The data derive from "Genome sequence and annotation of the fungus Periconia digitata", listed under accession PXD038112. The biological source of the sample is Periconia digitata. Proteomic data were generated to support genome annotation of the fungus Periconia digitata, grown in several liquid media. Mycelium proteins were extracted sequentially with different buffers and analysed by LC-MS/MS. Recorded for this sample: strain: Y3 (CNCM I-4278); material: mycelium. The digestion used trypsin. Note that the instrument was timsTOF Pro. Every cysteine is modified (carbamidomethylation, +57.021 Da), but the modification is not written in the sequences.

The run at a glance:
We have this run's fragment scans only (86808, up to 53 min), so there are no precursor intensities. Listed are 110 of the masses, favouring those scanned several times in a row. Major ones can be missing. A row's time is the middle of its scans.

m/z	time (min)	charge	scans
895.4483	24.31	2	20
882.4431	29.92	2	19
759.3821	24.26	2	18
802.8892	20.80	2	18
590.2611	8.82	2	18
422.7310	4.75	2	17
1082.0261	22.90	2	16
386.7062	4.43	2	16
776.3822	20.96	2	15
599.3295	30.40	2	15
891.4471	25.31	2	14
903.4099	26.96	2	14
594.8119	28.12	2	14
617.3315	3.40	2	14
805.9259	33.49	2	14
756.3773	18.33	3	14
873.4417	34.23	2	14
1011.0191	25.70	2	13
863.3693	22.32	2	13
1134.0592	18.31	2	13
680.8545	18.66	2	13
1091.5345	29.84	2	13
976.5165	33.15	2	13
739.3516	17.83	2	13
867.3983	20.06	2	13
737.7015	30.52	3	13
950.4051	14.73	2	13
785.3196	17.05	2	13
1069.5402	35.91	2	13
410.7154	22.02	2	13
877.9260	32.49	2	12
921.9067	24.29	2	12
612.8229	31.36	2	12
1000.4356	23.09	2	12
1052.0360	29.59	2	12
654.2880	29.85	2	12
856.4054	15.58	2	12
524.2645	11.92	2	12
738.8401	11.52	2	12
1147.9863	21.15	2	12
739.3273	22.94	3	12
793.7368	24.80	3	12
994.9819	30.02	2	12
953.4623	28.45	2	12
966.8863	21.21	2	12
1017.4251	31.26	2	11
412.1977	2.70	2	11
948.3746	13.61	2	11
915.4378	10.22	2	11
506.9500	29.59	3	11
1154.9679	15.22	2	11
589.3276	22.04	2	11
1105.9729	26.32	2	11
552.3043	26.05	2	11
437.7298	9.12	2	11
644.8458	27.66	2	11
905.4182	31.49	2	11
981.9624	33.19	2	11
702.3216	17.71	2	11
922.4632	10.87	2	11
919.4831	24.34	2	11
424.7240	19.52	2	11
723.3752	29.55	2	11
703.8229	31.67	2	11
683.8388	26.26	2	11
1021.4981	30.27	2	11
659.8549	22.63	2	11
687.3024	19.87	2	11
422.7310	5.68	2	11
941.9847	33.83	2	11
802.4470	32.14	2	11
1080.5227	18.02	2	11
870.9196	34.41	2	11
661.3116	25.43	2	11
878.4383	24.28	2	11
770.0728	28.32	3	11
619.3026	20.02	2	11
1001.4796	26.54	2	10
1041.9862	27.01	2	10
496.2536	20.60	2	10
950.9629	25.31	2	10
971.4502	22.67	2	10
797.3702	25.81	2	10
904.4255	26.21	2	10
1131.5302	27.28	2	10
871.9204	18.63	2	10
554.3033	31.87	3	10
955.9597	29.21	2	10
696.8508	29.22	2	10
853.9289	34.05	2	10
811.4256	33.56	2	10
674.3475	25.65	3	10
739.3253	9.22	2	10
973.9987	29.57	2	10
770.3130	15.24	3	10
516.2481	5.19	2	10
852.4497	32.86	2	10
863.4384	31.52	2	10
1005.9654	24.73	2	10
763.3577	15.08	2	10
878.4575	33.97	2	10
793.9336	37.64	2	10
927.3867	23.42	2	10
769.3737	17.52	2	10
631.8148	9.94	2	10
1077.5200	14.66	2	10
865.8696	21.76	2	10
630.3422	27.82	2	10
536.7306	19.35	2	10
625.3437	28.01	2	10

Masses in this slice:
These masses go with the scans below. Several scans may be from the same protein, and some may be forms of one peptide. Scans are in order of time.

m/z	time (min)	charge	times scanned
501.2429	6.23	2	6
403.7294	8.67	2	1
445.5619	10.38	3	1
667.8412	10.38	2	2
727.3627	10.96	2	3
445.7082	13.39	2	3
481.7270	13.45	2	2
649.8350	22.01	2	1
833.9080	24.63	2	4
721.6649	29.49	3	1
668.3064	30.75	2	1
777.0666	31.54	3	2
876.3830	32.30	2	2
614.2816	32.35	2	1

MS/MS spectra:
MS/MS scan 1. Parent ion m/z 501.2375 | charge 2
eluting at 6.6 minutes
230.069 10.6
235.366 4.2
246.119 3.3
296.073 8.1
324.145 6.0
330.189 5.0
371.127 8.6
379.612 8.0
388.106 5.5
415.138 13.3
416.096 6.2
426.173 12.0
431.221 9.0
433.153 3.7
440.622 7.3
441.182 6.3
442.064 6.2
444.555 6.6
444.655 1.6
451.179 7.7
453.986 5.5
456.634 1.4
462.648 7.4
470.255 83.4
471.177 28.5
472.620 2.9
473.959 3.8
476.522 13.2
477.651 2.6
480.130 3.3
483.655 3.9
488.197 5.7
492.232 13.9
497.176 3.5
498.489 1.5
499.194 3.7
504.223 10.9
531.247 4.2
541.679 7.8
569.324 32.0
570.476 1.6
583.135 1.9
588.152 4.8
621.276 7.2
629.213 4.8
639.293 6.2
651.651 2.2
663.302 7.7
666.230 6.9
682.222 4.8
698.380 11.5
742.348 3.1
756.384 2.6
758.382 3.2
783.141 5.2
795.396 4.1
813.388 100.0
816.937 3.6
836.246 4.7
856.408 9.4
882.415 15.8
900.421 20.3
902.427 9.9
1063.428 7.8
Peptide matches:
  TSDEVPPEK (almost certain)
Source protein: Major facilitator superfamily (MFS) profile domain-containing protein (PDIGIT_LOCUS10525, A0A9W4XMV5)
Interpreted peaks:
  415.14 b4-H2O
  433.15 b4
  470.26 y4
  492.23 prec-H2O 2+
  569.32 y5
  813.39 y7
  882.42 y8-H2O
  900.42 y8

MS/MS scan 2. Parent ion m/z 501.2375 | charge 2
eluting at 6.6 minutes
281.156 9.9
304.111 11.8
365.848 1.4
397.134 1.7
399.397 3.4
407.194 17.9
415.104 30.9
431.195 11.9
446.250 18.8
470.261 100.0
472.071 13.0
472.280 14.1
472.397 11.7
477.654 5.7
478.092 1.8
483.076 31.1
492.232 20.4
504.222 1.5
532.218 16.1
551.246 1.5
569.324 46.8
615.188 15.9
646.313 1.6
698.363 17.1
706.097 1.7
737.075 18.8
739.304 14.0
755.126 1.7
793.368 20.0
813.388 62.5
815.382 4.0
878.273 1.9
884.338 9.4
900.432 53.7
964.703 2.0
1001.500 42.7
Same precursor as scan 1 and at about the same time. Recurring here: that scan's y4, y5, y7 and y8.
Peptide matches:
  TSDEVPPEK (almost certain)
Source protein: Major facilitator superfamily (MFS) profile domain-containing protein (PDIGIT_LOCUS10525, A0A9W4XMV5)
Interpreted peaks:
  304.11 b3
  407.19 y7 2+
  470.26 y4
  492.23 prec-H2O 2+
  504.22 a5
  532.22 b5
  569.32 y5
  698.36 y6
  813.39 y7
  900.43 y8

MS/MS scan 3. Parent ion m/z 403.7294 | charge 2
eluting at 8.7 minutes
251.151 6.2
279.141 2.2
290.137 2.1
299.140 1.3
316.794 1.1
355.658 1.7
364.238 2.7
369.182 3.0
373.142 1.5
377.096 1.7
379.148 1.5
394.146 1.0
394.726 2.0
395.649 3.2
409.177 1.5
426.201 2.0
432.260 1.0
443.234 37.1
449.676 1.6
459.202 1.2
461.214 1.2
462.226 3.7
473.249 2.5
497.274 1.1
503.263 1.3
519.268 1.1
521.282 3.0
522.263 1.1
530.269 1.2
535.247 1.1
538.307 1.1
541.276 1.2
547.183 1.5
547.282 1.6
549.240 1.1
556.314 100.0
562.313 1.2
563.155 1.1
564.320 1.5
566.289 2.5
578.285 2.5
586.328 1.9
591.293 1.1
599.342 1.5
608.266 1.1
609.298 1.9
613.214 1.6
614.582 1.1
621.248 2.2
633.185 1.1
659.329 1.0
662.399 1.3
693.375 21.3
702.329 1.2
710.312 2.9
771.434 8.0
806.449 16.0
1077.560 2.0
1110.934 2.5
Peptide matches:
  LHLGPGGR (highly likely)
Source protein: Major facilitator superfamily (MFS) profile domain-containing protein (PDIGIT_LOCUS10525, A0A9W4XMV5)
Interpreted peaks:
  251.15 b2
  364.24 b3
  369.18 y4-NH3
  394.73 prec-H2O 2+
  443.23 y5
  556.31 y6
  693.38 y7

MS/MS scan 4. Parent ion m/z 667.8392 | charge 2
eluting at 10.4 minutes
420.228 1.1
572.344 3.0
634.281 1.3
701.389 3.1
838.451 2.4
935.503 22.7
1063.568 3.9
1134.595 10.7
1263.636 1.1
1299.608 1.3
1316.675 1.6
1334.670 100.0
Peptide matches:
  AEAGAPHEGVLQR (almost certain)
Source protein: Major facilitator superfamily (MFS) profile domain-containing protein (PDIGIT_LOCUS10525, A0A9W4XMV5)
Interpreted peaks:
  572.34 y5
  634.28 b7
  701.39 y6
  838.45 y7
  935.50 y8
  1063.57 y10
  1134.60 y11
  1263.64 y12
  1334.67 prec

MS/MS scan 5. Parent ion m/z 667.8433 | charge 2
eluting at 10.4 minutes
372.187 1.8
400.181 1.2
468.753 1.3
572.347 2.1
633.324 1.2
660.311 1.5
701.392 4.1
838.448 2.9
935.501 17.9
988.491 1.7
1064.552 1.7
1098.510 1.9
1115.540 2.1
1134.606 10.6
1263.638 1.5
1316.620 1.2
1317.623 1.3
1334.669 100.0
The same precursor as scan 4 and at about the same time. Recurring here: that scan's y5, y6, y7, y8, y11 and y12.
Peptide matches:
  AEAGAPHEGVLQR (almost certain)
Source protein: Major facilitator superfamily (MFS) profile domain-containing protein (PDIGIT_LOCUS10525, A0A9W4XMV5)
Interpreted peaks:
  372.19 a5
  400.18 b5
  572.35 y5
  701.39 y6
  838.45 y7
  935.50 y8
  1134.61 y11
  1263.64 y12
  1334.67 prec

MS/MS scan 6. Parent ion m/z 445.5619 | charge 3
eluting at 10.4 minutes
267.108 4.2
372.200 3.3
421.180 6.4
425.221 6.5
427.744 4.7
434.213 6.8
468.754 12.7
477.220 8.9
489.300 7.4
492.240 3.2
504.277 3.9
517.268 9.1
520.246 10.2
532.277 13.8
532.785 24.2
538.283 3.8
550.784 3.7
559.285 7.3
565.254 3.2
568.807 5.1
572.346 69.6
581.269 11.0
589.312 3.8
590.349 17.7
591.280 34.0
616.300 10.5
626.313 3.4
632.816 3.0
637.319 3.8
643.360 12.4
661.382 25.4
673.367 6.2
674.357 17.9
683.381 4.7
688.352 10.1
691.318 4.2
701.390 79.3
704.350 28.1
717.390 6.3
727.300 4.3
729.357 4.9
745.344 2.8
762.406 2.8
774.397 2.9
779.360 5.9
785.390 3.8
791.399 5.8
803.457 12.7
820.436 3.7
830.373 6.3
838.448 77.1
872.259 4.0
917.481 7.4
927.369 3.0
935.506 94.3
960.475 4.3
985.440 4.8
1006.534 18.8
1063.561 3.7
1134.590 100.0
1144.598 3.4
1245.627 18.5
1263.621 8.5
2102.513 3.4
Same neutral mass as scan 4, in a different charge state and at about the same time. Shared peaks include scan 4's y5, y6, y7, y8, y10, y11 and y12.
Peptide matches:
  AEAGAPHEGVLQR (almost certain)
Source protein: Major facilitator superfamily (MFS) profile domain-containing protein (PDIGIT_LOCUS10525, A0A9W4XMV5)
Interpreted peaks:
  267.11 HE internal
  421.18 PHEG internal
  520.25 PHEGV internal
  532.28 y10 2+
  559.29 y11-NH3 2+
  572.35 y5
  683.38 y6-H2O
  701.39 y6
  820.44 y7-H2O
  838.45 y7
  917.48 y8-H2O
  935.51 y8
  1006.53 y9
  1063.56 y10
  1134.59 y11
  1245.63 y12-H2O
  1263.62 y12

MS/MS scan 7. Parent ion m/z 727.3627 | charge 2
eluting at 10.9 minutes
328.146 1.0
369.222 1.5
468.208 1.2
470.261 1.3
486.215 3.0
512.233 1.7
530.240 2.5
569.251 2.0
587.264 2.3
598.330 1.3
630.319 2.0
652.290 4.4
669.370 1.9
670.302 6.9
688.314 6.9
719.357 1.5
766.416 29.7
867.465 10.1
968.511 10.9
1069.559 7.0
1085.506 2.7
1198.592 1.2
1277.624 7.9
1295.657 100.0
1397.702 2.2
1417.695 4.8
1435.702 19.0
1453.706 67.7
Peptide matches:
  GTPETTTPAQTPPR (almost certain)
Source protein: Major facilitator superfamily (MFS) profile domain-containing protein (PDIGIT_LOCUS10525, A0A9W4XMV5)
Interpreted peaks:
  328.15 TPE internal
  369.22 y3
  468.21 b5-H2O
  486.22 b5
  530.24 PETTT internal
  569.25 b6-H2O
  587.26 b6
  598.33 y5
  669.37 y6
  670.30 b7-H2O
  688.31 b7
  766.42 y7
  867.47 y8
  968.51 y9
  1069.56 y10
  1085.51 b11
  1198.59 y11
  1295.66 y12

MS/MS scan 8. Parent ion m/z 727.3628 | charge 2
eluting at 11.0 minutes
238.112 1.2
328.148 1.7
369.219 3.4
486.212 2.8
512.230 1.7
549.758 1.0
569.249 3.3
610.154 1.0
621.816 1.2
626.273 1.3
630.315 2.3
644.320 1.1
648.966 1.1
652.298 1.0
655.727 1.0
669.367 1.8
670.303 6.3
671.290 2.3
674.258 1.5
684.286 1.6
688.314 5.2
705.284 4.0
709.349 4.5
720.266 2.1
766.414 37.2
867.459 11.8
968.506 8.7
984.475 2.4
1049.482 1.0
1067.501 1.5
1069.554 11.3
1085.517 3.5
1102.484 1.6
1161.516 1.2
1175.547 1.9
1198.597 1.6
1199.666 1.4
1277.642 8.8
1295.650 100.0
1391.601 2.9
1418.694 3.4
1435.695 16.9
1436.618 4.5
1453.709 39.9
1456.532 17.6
The same precursor as scan 7 and at about the same time. The peaks in common include that scan's y3, y6, y7, y8, y9, y10, y11 and y12.
Peptide matches:
  GTPETTTPAQTPPR (almost certain)
Source protein: Major facilitator superfamily (MFS) profile domain-containing protein (PDIGIT_LOCUS10525, A0A9W4XMV5)
Interpreted peaks:
  238.11 b3-H2O
  328.15 TPE internal
  369.22 y3
  486.21 b5
  569.25 b6-H2O
  669.37 y6
  670.30 b7-H2O
  688.31 b7
  766.41 y7
  867.46 y8
  968.51 y9
  984.48 b10
  1067.50 b11-H2O
  1069.55 y10
  1085.52 b11
  1198.60 y11
  1277.64 y12-H2O
  1295.65 y12
  1453.71 prec

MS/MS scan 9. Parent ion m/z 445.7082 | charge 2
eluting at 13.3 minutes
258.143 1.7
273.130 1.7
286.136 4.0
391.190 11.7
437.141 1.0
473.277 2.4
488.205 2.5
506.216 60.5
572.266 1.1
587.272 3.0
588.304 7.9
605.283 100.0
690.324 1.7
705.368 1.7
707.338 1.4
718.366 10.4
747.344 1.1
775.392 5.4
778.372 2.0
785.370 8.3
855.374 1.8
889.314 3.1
Peptide matches:
  DGLVDTDR (almost certain)
Source protein: Major facilitator superfamily (MFS) profile domain-containing protein (PDIGIT_LOCUS10525, A0A9W4XMV5)
Interpreted peaks:
  258.14 a3
  286.14 b3
  391.19 y3
  488.21 y4-H2O
  506.22 y4
  587.27 y5-H2O
  605.28 y5
  718.37 y6
  775.39 y7

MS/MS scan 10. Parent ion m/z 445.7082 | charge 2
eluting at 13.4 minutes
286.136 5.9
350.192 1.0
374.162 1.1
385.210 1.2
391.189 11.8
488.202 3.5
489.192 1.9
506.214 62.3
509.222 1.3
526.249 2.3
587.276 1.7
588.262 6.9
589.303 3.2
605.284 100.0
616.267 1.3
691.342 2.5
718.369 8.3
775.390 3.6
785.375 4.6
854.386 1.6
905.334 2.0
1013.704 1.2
The same precursor as scan 9 and at about the same time. The peaks in common include that scan's b3, y3, y4, y5, y6 and y7.
Peptide matches:
  DGLVDTDR (almost certain)
Source protein: Major facilitator superfamily (MFS) profile domain-containing protein (PDIGIT_LOCUS10525, A0A9W4XMV5)
Interpreted peaks:
  286.14 b3
  374.16 y3-NH3
  385.21 b4
  391.19 y3
  488.20 y4-H2O
  489.19 y4-NH3
  506.21 y4
  587.28 y5-H2O
  588.26 y5-NH3
  605.28 y5
  718.37 y6
  775.39 y7

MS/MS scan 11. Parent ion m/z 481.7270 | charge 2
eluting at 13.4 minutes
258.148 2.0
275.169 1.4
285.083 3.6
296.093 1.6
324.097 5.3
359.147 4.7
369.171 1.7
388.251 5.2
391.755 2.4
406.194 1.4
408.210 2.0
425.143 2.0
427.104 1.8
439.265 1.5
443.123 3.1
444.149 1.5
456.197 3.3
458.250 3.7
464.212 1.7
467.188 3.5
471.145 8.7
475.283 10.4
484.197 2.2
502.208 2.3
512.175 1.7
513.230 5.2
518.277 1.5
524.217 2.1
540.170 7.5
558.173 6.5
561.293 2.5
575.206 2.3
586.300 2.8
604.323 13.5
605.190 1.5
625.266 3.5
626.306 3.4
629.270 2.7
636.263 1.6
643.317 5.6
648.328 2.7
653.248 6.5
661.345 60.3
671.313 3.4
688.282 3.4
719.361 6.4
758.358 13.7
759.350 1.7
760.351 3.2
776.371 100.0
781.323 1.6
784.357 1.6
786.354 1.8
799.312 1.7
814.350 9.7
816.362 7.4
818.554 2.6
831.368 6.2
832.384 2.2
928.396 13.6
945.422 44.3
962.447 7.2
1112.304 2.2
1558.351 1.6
Peptide matches:
  WDGESLQK (almost certain)
Source protein: Major facilitator superfamily (MFS) profile domain-containing protein (PDIGIT_LOCUS10525, A0A9W4XMV5)
Interpreted peaks:
  275.17 y2
  388.25 y3
  475.28 y4
  575.21 b5
  604.32 y5
  661.35 y6
  688.28 b6
  758.36 y7-H2O
  759.35 y7-NH3
  776.37 y7
  799.31 b7-NH3
  962.45 prec

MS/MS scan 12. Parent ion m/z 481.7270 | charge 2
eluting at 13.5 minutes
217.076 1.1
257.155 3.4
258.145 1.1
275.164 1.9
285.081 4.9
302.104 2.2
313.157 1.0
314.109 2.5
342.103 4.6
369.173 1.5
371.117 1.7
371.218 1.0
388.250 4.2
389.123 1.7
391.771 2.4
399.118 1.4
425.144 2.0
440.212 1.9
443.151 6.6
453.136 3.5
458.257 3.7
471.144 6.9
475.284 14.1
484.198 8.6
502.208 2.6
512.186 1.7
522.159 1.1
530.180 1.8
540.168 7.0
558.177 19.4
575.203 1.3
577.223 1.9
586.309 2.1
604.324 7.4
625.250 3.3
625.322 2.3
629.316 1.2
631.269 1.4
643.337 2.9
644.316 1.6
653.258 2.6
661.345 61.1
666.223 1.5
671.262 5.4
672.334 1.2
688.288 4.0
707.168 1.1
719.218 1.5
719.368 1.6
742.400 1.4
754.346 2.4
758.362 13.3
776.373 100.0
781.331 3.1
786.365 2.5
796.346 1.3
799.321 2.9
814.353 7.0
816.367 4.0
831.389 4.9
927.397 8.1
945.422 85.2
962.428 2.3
Same precursor as scan 11 and at about the same time. Recurring here: scan 11's b5, b6, y3, y4, y5, y6 and y7.
Peptide matches:
  WDGESLQK (almost certain)
Source protein: Major facilitator superfamily (MFS) profile domain-containing protein (PDIGIT_LOCUS10525, A0A9W4XMV5)
Interpreted peaks:
  258.15 y2-NH3
  388.25 y3
  458.26 y4-NH3
  475.28 y4
  575.20 b5
  586.31 y5-H2O
  604.32 y5
  643.34 y6-H2O
  644.32 y6-NH3
  661.35 y6
  688.29 b6
  758.36 y7-H2O
  776.37 y7
  799.32 b7-NH3

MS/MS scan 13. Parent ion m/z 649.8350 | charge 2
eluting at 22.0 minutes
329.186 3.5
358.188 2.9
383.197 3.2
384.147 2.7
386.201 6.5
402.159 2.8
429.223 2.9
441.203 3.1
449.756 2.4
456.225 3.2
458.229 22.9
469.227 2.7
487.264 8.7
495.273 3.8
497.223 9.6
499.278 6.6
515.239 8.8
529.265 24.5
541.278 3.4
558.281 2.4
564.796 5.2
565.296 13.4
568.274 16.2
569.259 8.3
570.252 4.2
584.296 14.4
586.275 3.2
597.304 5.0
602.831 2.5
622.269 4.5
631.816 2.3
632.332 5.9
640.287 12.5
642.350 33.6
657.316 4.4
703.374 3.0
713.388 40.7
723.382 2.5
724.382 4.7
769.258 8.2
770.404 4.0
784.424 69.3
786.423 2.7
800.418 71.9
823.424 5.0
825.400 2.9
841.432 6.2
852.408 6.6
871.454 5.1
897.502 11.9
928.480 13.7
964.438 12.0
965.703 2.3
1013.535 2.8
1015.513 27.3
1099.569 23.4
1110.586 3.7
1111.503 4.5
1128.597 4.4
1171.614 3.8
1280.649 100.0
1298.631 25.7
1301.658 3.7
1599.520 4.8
Peptide matches:
  QASDIAALAPEGR (almost certain)
Source protein: Major facilitator superfamily (MFS) profile domain-containing protein (PDIGIT_LOCUS10525, A0A9W4XMV5)
Interpreted peaks:
  384.15 b4-H2O
  402.16 b4
  441.20 y4-NH3
  458.23 y4
  497.22 b5-H2O
  515.24 b5
  529.27 y5
  541.28 y11-H2O 2+
  558.28 a6
  568.27 b6-H2O
  569.26 b6-NH3
  586.28 b6
  640.29 b7-NH3
  642.35 y6
  657.32 b7
  713.39 y7
  770.40 b8
  784.42 y8
  823.42 b9-H2O
  841.43 b9
  897.50 y9
  1099.57 y11

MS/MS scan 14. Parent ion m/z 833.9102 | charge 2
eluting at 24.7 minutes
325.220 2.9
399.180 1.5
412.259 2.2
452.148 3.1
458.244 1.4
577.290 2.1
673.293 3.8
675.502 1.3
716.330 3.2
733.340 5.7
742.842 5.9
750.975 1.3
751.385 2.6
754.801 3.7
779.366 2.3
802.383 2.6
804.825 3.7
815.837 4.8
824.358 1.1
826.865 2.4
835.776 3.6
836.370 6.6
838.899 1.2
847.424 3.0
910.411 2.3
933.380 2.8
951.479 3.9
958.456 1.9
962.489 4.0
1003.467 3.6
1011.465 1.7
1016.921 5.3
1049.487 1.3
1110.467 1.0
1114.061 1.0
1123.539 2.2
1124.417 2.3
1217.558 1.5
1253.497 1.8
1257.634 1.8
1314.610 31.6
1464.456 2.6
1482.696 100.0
Peptide matches:
  ALPAPVDSNPESDLNK (highly likely)
Source protein: Zn(2)-C6 fungal-type domain-containing protein (PDIGIT_LOCUS1083, A0A9W4U478)
Interpreted peaks:
  733.34 y14-NH3 2+
  751.39 b8
  802.38 y7
  847.42 b9-H2O
  962.49 b10
  1003.47 y9
  1217.56 y11
  1314.61 y12
  1482.70 y14

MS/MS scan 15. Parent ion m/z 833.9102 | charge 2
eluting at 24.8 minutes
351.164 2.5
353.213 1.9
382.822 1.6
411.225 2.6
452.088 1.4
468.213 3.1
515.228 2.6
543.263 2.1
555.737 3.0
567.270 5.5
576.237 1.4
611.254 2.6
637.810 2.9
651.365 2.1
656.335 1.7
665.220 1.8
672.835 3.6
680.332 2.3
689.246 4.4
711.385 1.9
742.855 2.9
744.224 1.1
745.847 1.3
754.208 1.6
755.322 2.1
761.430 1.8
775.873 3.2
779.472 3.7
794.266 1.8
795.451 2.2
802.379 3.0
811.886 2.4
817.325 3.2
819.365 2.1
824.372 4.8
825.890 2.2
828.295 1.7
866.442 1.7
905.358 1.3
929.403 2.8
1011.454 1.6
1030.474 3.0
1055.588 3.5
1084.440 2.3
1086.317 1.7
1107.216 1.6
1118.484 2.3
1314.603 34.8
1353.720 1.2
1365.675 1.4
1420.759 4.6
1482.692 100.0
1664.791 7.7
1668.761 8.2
Same precursor as scan 14 and at about the same time. Recurring here: scan 14's y7, y12 and y14.
Peptide matches:
  ALPAPVDSNPESDLNK (about even)
Source protein: Zn(2)-C6 fungal-type domain-containing protein (PDIGIT_LOCUS1083, A0A9W4U478), if the peptide is right
Interpreted peaks:
  353.21 b4
  567.27 PAPVDS internal
  802.38 y7
  1118.48 y10
  1314.60 y12
  1482.69 y14

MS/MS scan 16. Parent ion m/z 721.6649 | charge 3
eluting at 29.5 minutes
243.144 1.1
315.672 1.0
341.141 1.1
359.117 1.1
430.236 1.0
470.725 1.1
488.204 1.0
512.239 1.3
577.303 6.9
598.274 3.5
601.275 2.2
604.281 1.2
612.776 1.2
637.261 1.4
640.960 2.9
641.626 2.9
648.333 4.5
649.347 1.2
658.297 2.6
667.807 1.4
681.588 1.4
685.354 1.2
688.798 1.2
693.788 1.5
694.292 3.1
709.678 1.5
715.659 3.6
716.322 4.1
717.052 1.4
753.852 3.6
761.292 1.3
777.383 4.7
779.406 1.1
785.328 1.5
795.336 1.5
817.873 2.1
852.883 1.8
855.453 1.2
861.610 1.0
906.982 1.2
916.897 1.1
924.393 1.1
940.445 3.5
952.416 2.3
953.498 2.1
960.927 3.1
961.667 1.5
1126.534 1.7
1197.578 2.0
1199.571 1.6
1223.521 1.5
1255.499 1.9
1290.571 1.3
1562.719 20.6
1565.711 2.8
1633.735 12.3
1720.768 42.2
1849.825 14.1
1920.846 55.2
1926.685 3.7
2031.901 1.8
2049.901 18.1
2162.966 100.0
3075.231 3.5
Peptide matches:
  LEAESAGGNHAWYEAFTGPR (almost certain)
Source protein: Major facilitator superfamily (MFS) profile domain-containing protein (PDIGIT_LOCUS10525, A0A9W4XMV5)
Interpreted peaks:
  315.67 y6-H2O 2+
  430.24 y4
  470.73 y8 2+
  512.24 b5-H2O
  577.30 y5
  601.28 b6
  648.33 y6
  658.30 b7
  667.81 y11 2+
  715.66 prec-H2O 3+
  716.32 y12-NH3 2+
  777.38 y7
  785.33 b15-NH3 2+
  916.90 y17-NH3 2+
  940.45 y8
  952.42 y18-NH3 2+
  960.93 y18 2+
  1126.53 y9
  1197.58 y10
  1223.52 b12
  1562.72 y14
  1633.74 y15
  1720.77 y16
  1849.83 y17
  1920.85 y18
  2031.90 y19-H2O
  2049.90 y19
  2162.97 prec

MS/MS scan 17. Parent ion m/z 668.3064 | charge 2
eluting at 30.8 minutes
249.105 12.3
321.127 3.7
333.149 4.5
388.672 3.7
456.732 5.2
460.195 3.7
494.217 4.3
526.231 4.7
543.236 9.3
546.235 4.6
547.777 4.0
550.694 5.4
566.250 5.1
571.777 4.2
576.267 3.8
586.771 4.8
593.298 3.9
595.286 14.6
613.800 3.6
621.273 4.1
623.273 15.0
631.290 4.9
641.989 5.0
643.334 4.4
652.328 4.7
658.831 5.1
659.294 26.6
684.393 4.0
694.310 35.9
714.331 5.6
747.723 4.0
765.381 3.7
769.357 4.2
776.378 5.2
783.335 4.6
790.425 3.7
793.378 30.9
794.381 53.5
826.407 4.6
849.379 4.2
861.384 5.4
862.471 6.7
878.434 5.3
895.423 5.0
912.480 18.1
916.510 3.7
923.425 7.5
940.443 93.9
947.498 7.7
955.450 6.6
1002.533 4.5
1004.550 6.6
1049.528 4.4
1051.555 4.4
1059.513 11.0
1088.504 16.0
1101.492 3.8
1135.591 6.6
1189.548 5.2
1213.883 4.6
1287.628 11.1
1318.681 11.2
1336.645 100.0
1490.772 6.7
Peptide matches:
  NLHEEAVFFTE (almost certain)
Source protein: Zn(2)-C6 fungal-type domain-containing protein (PDIGIT_LOCUS1083, A0A9W4U478)
Interpreted peaks:
  249.11 y2
  543.24 y4
  623.27 b5
  694.31 b6
  765.38 a7
  793.38 b7
  923.43 b8-NH3
  940.44 b8

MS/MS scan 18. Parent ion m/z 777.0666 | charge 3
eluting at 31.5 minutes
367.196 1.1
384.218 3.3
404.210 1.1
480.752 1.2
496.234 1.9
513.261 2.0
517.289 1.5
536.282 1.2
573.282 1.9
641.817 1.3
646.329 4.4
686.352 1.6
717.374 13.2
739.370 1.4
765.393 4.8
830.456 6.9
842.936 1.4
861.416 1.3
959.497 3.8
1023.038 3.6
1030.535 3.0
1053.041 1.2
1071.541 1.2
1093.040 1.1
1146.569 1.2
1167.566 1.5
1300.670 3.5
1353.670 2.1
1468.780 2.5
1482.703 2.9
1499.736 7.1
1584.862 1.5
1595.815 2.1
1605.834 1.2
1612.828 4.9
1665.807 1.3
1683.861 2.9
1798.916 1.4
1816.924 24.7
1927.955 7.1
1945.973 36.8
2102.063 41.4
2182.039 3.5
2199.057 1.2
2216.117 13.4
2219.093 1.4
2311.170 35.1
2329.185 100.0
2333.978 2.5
Peptide matches:
  LNGVEPNHPLIDAEIAEIQEK (almost certain)
Source protein: Major facilitator superfamily (MFS) profile domain-containing protein (PDIGIT_LOCUS10525, A0A9W4XMV5)
Interpreted peaks:
  367.20 b4-NH3
  384.22 b4
  404.21 y3
  496.23 b5-NH3
  513.26 b5
  517.29 y4
  536.28 b10 2+
  573.28 y10 2+
  641.82 b12-NH3 2+
  646.33 y5
  717.37 y6
  739.37 y20 3+
  830.46 y7
  861.42 b8
  959.50 y8
  1023.04 y18 2+
  1030.54 y9
  1071.54 b10
  1353.67 b13-NH3
  1468.78 y13
  1482.70 b14-NH3
  1499.74 b14
  1595.82 b15-NH3
  1605.83 y14
  1612.83 b15
  1683.86 b16
  1798.92 y16-H2O
  1816.92 y16
  1927.96 y17-H2O
  1945.97 y17
  2102.06 y19
  2199.06 y20-NH3
  2216.12 y20
  2329.19 prec

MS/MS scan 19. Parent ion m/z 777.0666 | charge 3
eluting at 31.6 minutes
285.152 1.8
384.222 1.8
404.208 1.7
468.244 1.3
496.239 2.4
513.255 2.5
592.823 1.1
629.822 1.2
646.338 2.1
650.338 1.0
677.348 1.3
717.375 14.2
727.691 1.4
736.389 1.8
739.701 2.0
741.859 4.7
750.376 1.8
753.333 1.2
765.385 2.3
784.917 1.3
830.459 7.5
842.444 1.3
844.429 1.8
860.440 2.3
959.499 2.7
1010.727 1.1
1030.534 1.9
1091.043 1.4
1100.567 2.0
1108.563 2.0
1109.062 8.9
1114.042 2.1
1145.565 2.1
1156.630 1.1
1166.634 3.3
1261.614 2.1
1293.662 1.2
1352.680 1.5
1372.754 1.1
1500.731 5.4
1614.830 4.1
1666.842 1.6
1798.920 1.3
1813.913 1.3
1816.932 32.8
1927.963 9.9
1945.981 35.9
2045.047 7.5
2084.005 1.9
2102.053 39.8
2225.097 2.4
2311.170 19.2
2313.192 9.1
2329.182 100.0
Same precursor as scan 18 and at about the same time. Recurring here: scan 18's y5, y6, y7, y8, y9, y16, y17 and y19.
Peptide matches:
  LNGVEPNHPLIDAEIAEIQEK (almost certain)
Source protein: Major facilitator superfamily (MFS) profile domain-containing protein (PDIGIT_LOCUS10525, A0A9W4XMV5)
Interpreted peaks:
  285.15 b3
  384.22 b4
  404.21 y3
  496.24 b5-NH3
  592.82 b11 2+
  629.82 y11 2+
  646.34 y5
  650.34 b12 2+
  677.35 b13-NH3 2+
  717.38 y6
  741.86 b14-NH3 2+
  750.38 b14 2+
  830.46 y7
  842.44 b16 2+
  860.44 y15 2+
  959.50 y8
  1030.53 y9
  1108.56 y20 2+
  1145.57 y10
  1166.63 b11-H2O
  1352.68 b13-H2O
  1666.84 b16-NH3
  1798.92 y16-H2O
  1816.93 y16
  1927.96 y17-H2O
  1945.98 y17
  2045.05 y18
  2102.05 y19
  2329.18 prec

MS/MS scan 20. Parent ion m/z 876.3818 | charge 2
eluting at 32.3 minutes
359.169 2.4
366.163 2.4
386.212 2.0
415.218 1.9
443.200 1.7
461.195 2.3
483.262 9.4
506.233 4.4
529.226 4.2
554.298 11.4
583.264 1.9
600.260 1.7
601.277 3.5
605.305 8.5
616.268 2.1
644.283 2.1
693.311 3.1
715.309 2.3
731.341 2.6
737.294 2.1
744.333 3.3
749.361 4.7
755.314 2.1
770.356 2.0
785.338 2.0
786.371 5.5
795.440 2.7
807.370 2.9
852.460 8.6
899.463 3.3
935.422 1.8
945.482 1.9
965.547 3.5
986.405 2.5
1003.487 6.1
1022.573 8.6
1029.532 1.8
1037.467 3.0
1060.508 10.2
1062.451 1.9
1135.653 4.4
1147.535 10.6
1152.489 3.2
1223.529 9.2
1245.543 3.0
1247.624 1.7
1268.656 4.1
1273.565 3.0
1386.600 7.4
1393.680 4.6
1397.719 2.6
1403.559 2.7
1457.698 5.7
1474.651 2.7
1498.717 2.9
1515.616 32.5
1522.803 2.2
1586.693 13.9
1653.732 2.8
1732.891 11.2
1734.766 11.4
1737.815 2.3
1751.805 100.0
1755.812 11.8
Relative to scan 16, the neutral mass is about 411.22 Da lighter. Recurring here: scan 16's b6 and b12. Shifted by that mass, divided by the ion's charge: scan 16's y7 to 366.16 (y3 here), y8 to 529.23 (y4 here), y9 to 715.31 (y5 here), y18 2+ to 755.31 (y14 2+ here).
Peptide matches:
  LEAESAGGNHAWYEAF (highly likely)
Source protein: Major facilitator superfamily (MFS) profile domain-containing protein (PDIGIT_LOCUS10525, A0A9W4XMV5)
Interpreted peaks:
  366.16 y3
  529.23 y4
  583.26 b6-H2O
  601.28 b6
  715.31 y5
  755.31 y14 2+
  785.34 b15-NH3 2+
  1037.47 b11
  1223.53 b12
  1386.60 b13
  1515.62 b14
  1586.69 b15

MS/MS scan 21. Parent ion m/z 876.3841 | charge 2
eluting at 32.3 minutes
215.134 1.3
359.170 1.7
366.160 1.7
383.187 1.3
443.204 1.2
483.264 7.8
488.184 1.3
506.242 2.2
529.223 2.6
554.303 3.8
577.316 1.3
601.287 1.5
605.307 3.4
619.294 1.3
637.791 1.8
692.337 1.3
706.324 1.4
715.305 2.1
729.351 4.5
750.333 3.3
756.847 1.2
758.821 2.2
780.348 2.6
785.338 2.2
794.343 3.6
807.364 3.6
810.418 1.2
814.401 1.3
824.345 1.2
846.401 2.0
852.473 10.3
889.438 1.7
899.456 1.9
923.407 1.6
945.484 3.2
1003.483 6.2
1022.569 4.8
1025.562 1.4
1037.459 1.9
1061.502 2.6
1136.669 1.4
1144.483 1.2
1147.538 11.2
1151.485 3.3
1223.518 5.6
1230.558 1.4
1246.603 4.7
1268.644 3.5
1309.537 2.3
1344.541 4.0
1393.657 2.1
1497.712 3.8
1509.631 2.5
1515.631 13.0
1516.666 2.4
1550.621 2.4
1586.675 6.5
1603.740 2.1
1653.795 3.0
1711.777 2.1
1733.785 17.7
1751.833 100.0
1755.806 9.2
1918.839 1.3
The same precursor as scan 20 and at about the same time. Shared peaks include scan 20's b6, b11, b12, b14, b15, y3, y4 and y5.
Peptide matches:
  LEAESAGGNHAWYEAF (highly likely)
Source protein: Major facilitator superfamily (MFS) profile domain-containing protein (PDIGIT_LOCUS10525, A0A9W4XMV5)
Interpreted peaks:
  215.13 a2
  366.16 y3
  443.20 b4
  529.22 y4
  601.29 b6
  715.31 y5
  785.34 b15-NH3 2+
  923.41 y7
  1037.46 b11
  1151.49 y10
  1223.52 b12
  1309.54 y12
  1509.63 y14
  1515.63 b14
  1586.68 b15

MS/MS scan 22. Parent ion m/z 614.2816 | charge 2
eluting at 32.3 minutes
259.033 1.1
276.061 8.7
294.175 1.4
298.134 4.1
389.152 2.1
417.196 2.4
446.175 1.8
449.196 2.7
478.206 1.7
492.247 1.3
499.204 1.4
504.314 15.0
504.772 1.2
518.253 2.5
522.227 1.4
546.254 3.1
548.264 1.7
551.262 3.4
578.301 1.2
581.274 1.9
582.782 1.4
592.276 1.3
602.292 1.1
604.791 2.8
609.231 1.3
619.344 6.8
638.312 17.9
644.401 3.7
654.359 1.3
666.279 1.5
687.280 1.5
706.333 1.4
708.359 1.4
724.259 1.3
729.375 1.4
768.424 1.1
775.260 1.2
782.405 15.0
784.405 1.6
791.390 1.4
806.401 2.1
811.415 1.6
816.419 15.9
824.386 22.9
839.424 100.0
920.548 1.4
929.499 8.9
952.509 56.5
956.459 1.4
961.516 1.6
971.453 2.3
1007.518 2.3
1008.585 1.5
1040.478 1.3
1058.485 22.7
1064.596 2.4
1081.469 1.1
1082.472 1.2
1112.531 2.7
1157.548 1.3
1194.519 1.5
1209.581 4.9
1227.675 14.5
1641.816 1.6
Peptide matches:
  DCLGYDPIFK (almost certain)
Source protein: Zn(2)-C6 fungal-type domain-containing protein (PDIGIT_LOCUS1083, A0A9W4U478)
Interpreted peaks:
  276.06 b2
  389.15 b3
  446.18 b4
  504.31 y4
  548.26 y9-NH3 2+
  609.23 b5
  619.34 y5
  724.26 b6
  782.41 y6
  839.42 y7
  952.51 y8
  1081.47 b9
  1082.47 b9 13C
  1112.53 y9

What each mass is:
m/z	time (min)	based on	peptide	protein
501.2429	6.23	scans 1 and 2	TSDEVPPEK	Major facilitator superfamily (MFS) profile domain-containing protein (A0A9W4XMV5)
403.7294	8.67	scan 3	LHLGPGGR	Major facilitator superfamily (MFS) profile domain-containing protein (A0A9W4XMV5)
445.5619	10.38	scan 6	AEAGAPHEGVLQR	Major facilitator superfamily (MFS) profile domain-containing protein (A0A9W4XMV5)
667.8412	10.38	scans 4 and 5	AEAGAPHEGVLQR	Major facilitator superfamily (MFS) profile domain-containing protein (A0A9W4XMV5)
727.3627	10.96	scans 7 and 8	GTPETTTPAQTPPR	Major facilitator superfamily (MFS) profile domain-containing protein (A0A9W4XMV5)
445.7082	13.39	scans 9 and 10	DGLVDTDR	Major facilitator superfamily (MFS) profile domain-containing protein (A0A9W4XMV5)
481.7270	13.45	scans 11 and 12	WDGESLQK	Major facilitator superfamily (MFS) profile domain-containing protein (A0A9W4XMV5)
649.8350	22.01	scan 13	QASDIAALAPEGR	Major facilitator superfamily (MFS) profile domain-containing protein (A0A9W4XMV5)
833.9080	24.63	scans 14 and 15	ALPAPVDSNPESDLNK	Zn(2)-C6 fungal-type domain-containing protein (A0A9W4U478)
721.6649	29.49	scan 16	LEAESAGGNHAWYEAFTGPR	Major facilitator superfamily (MFS) profile domain-containing protein (A0A9W4XMV5)
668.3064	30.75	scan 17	NLHEEAVFFTE	Zn(2)-C6 fungal-type domain-containing protein (A0A9W4U478)
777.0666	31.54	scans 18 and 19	LNGVEPNHPLIDAEIAEIQEK	Major facilitator superfamily (MFS) profile domain-containing protein (A0A9W4XMV5)
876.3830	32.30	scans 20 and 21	LEAESAGGNHAWYEAF	Major facilitator superfamily (MFS) profile domain-containing protein (A0A9W4XMV5)
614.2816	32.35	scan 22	DCLGYDPIFK	Zn(2)-C6 fungal-type domain-containing protein (A0A9W4U478)

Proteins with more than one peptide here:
- Scans 1, 2, 3, 4, 5, 6, 7, 8, 9, 10, 11, 12, 13, 16, 18, 19, 20 and 21: 10 peptides of Major facilitator superfamily (MFS) profile domain-containing protein (PDIGIT_LOCUS10525, A0A9W4XMV5). These scans cover residues 8-43, 258-298, 516-539 and 544-556 of its 562 residues.
- Scans 14, 17 and 22: 3 peptides of Zn(2)-C6 fungal-type domain-containing protein (PDIGIT_LOCUS1083, A0A9W4U478). These scans cover residues 168-177, 361-371 and 521-536 of its 573 residues. Scan 15 may belong here too.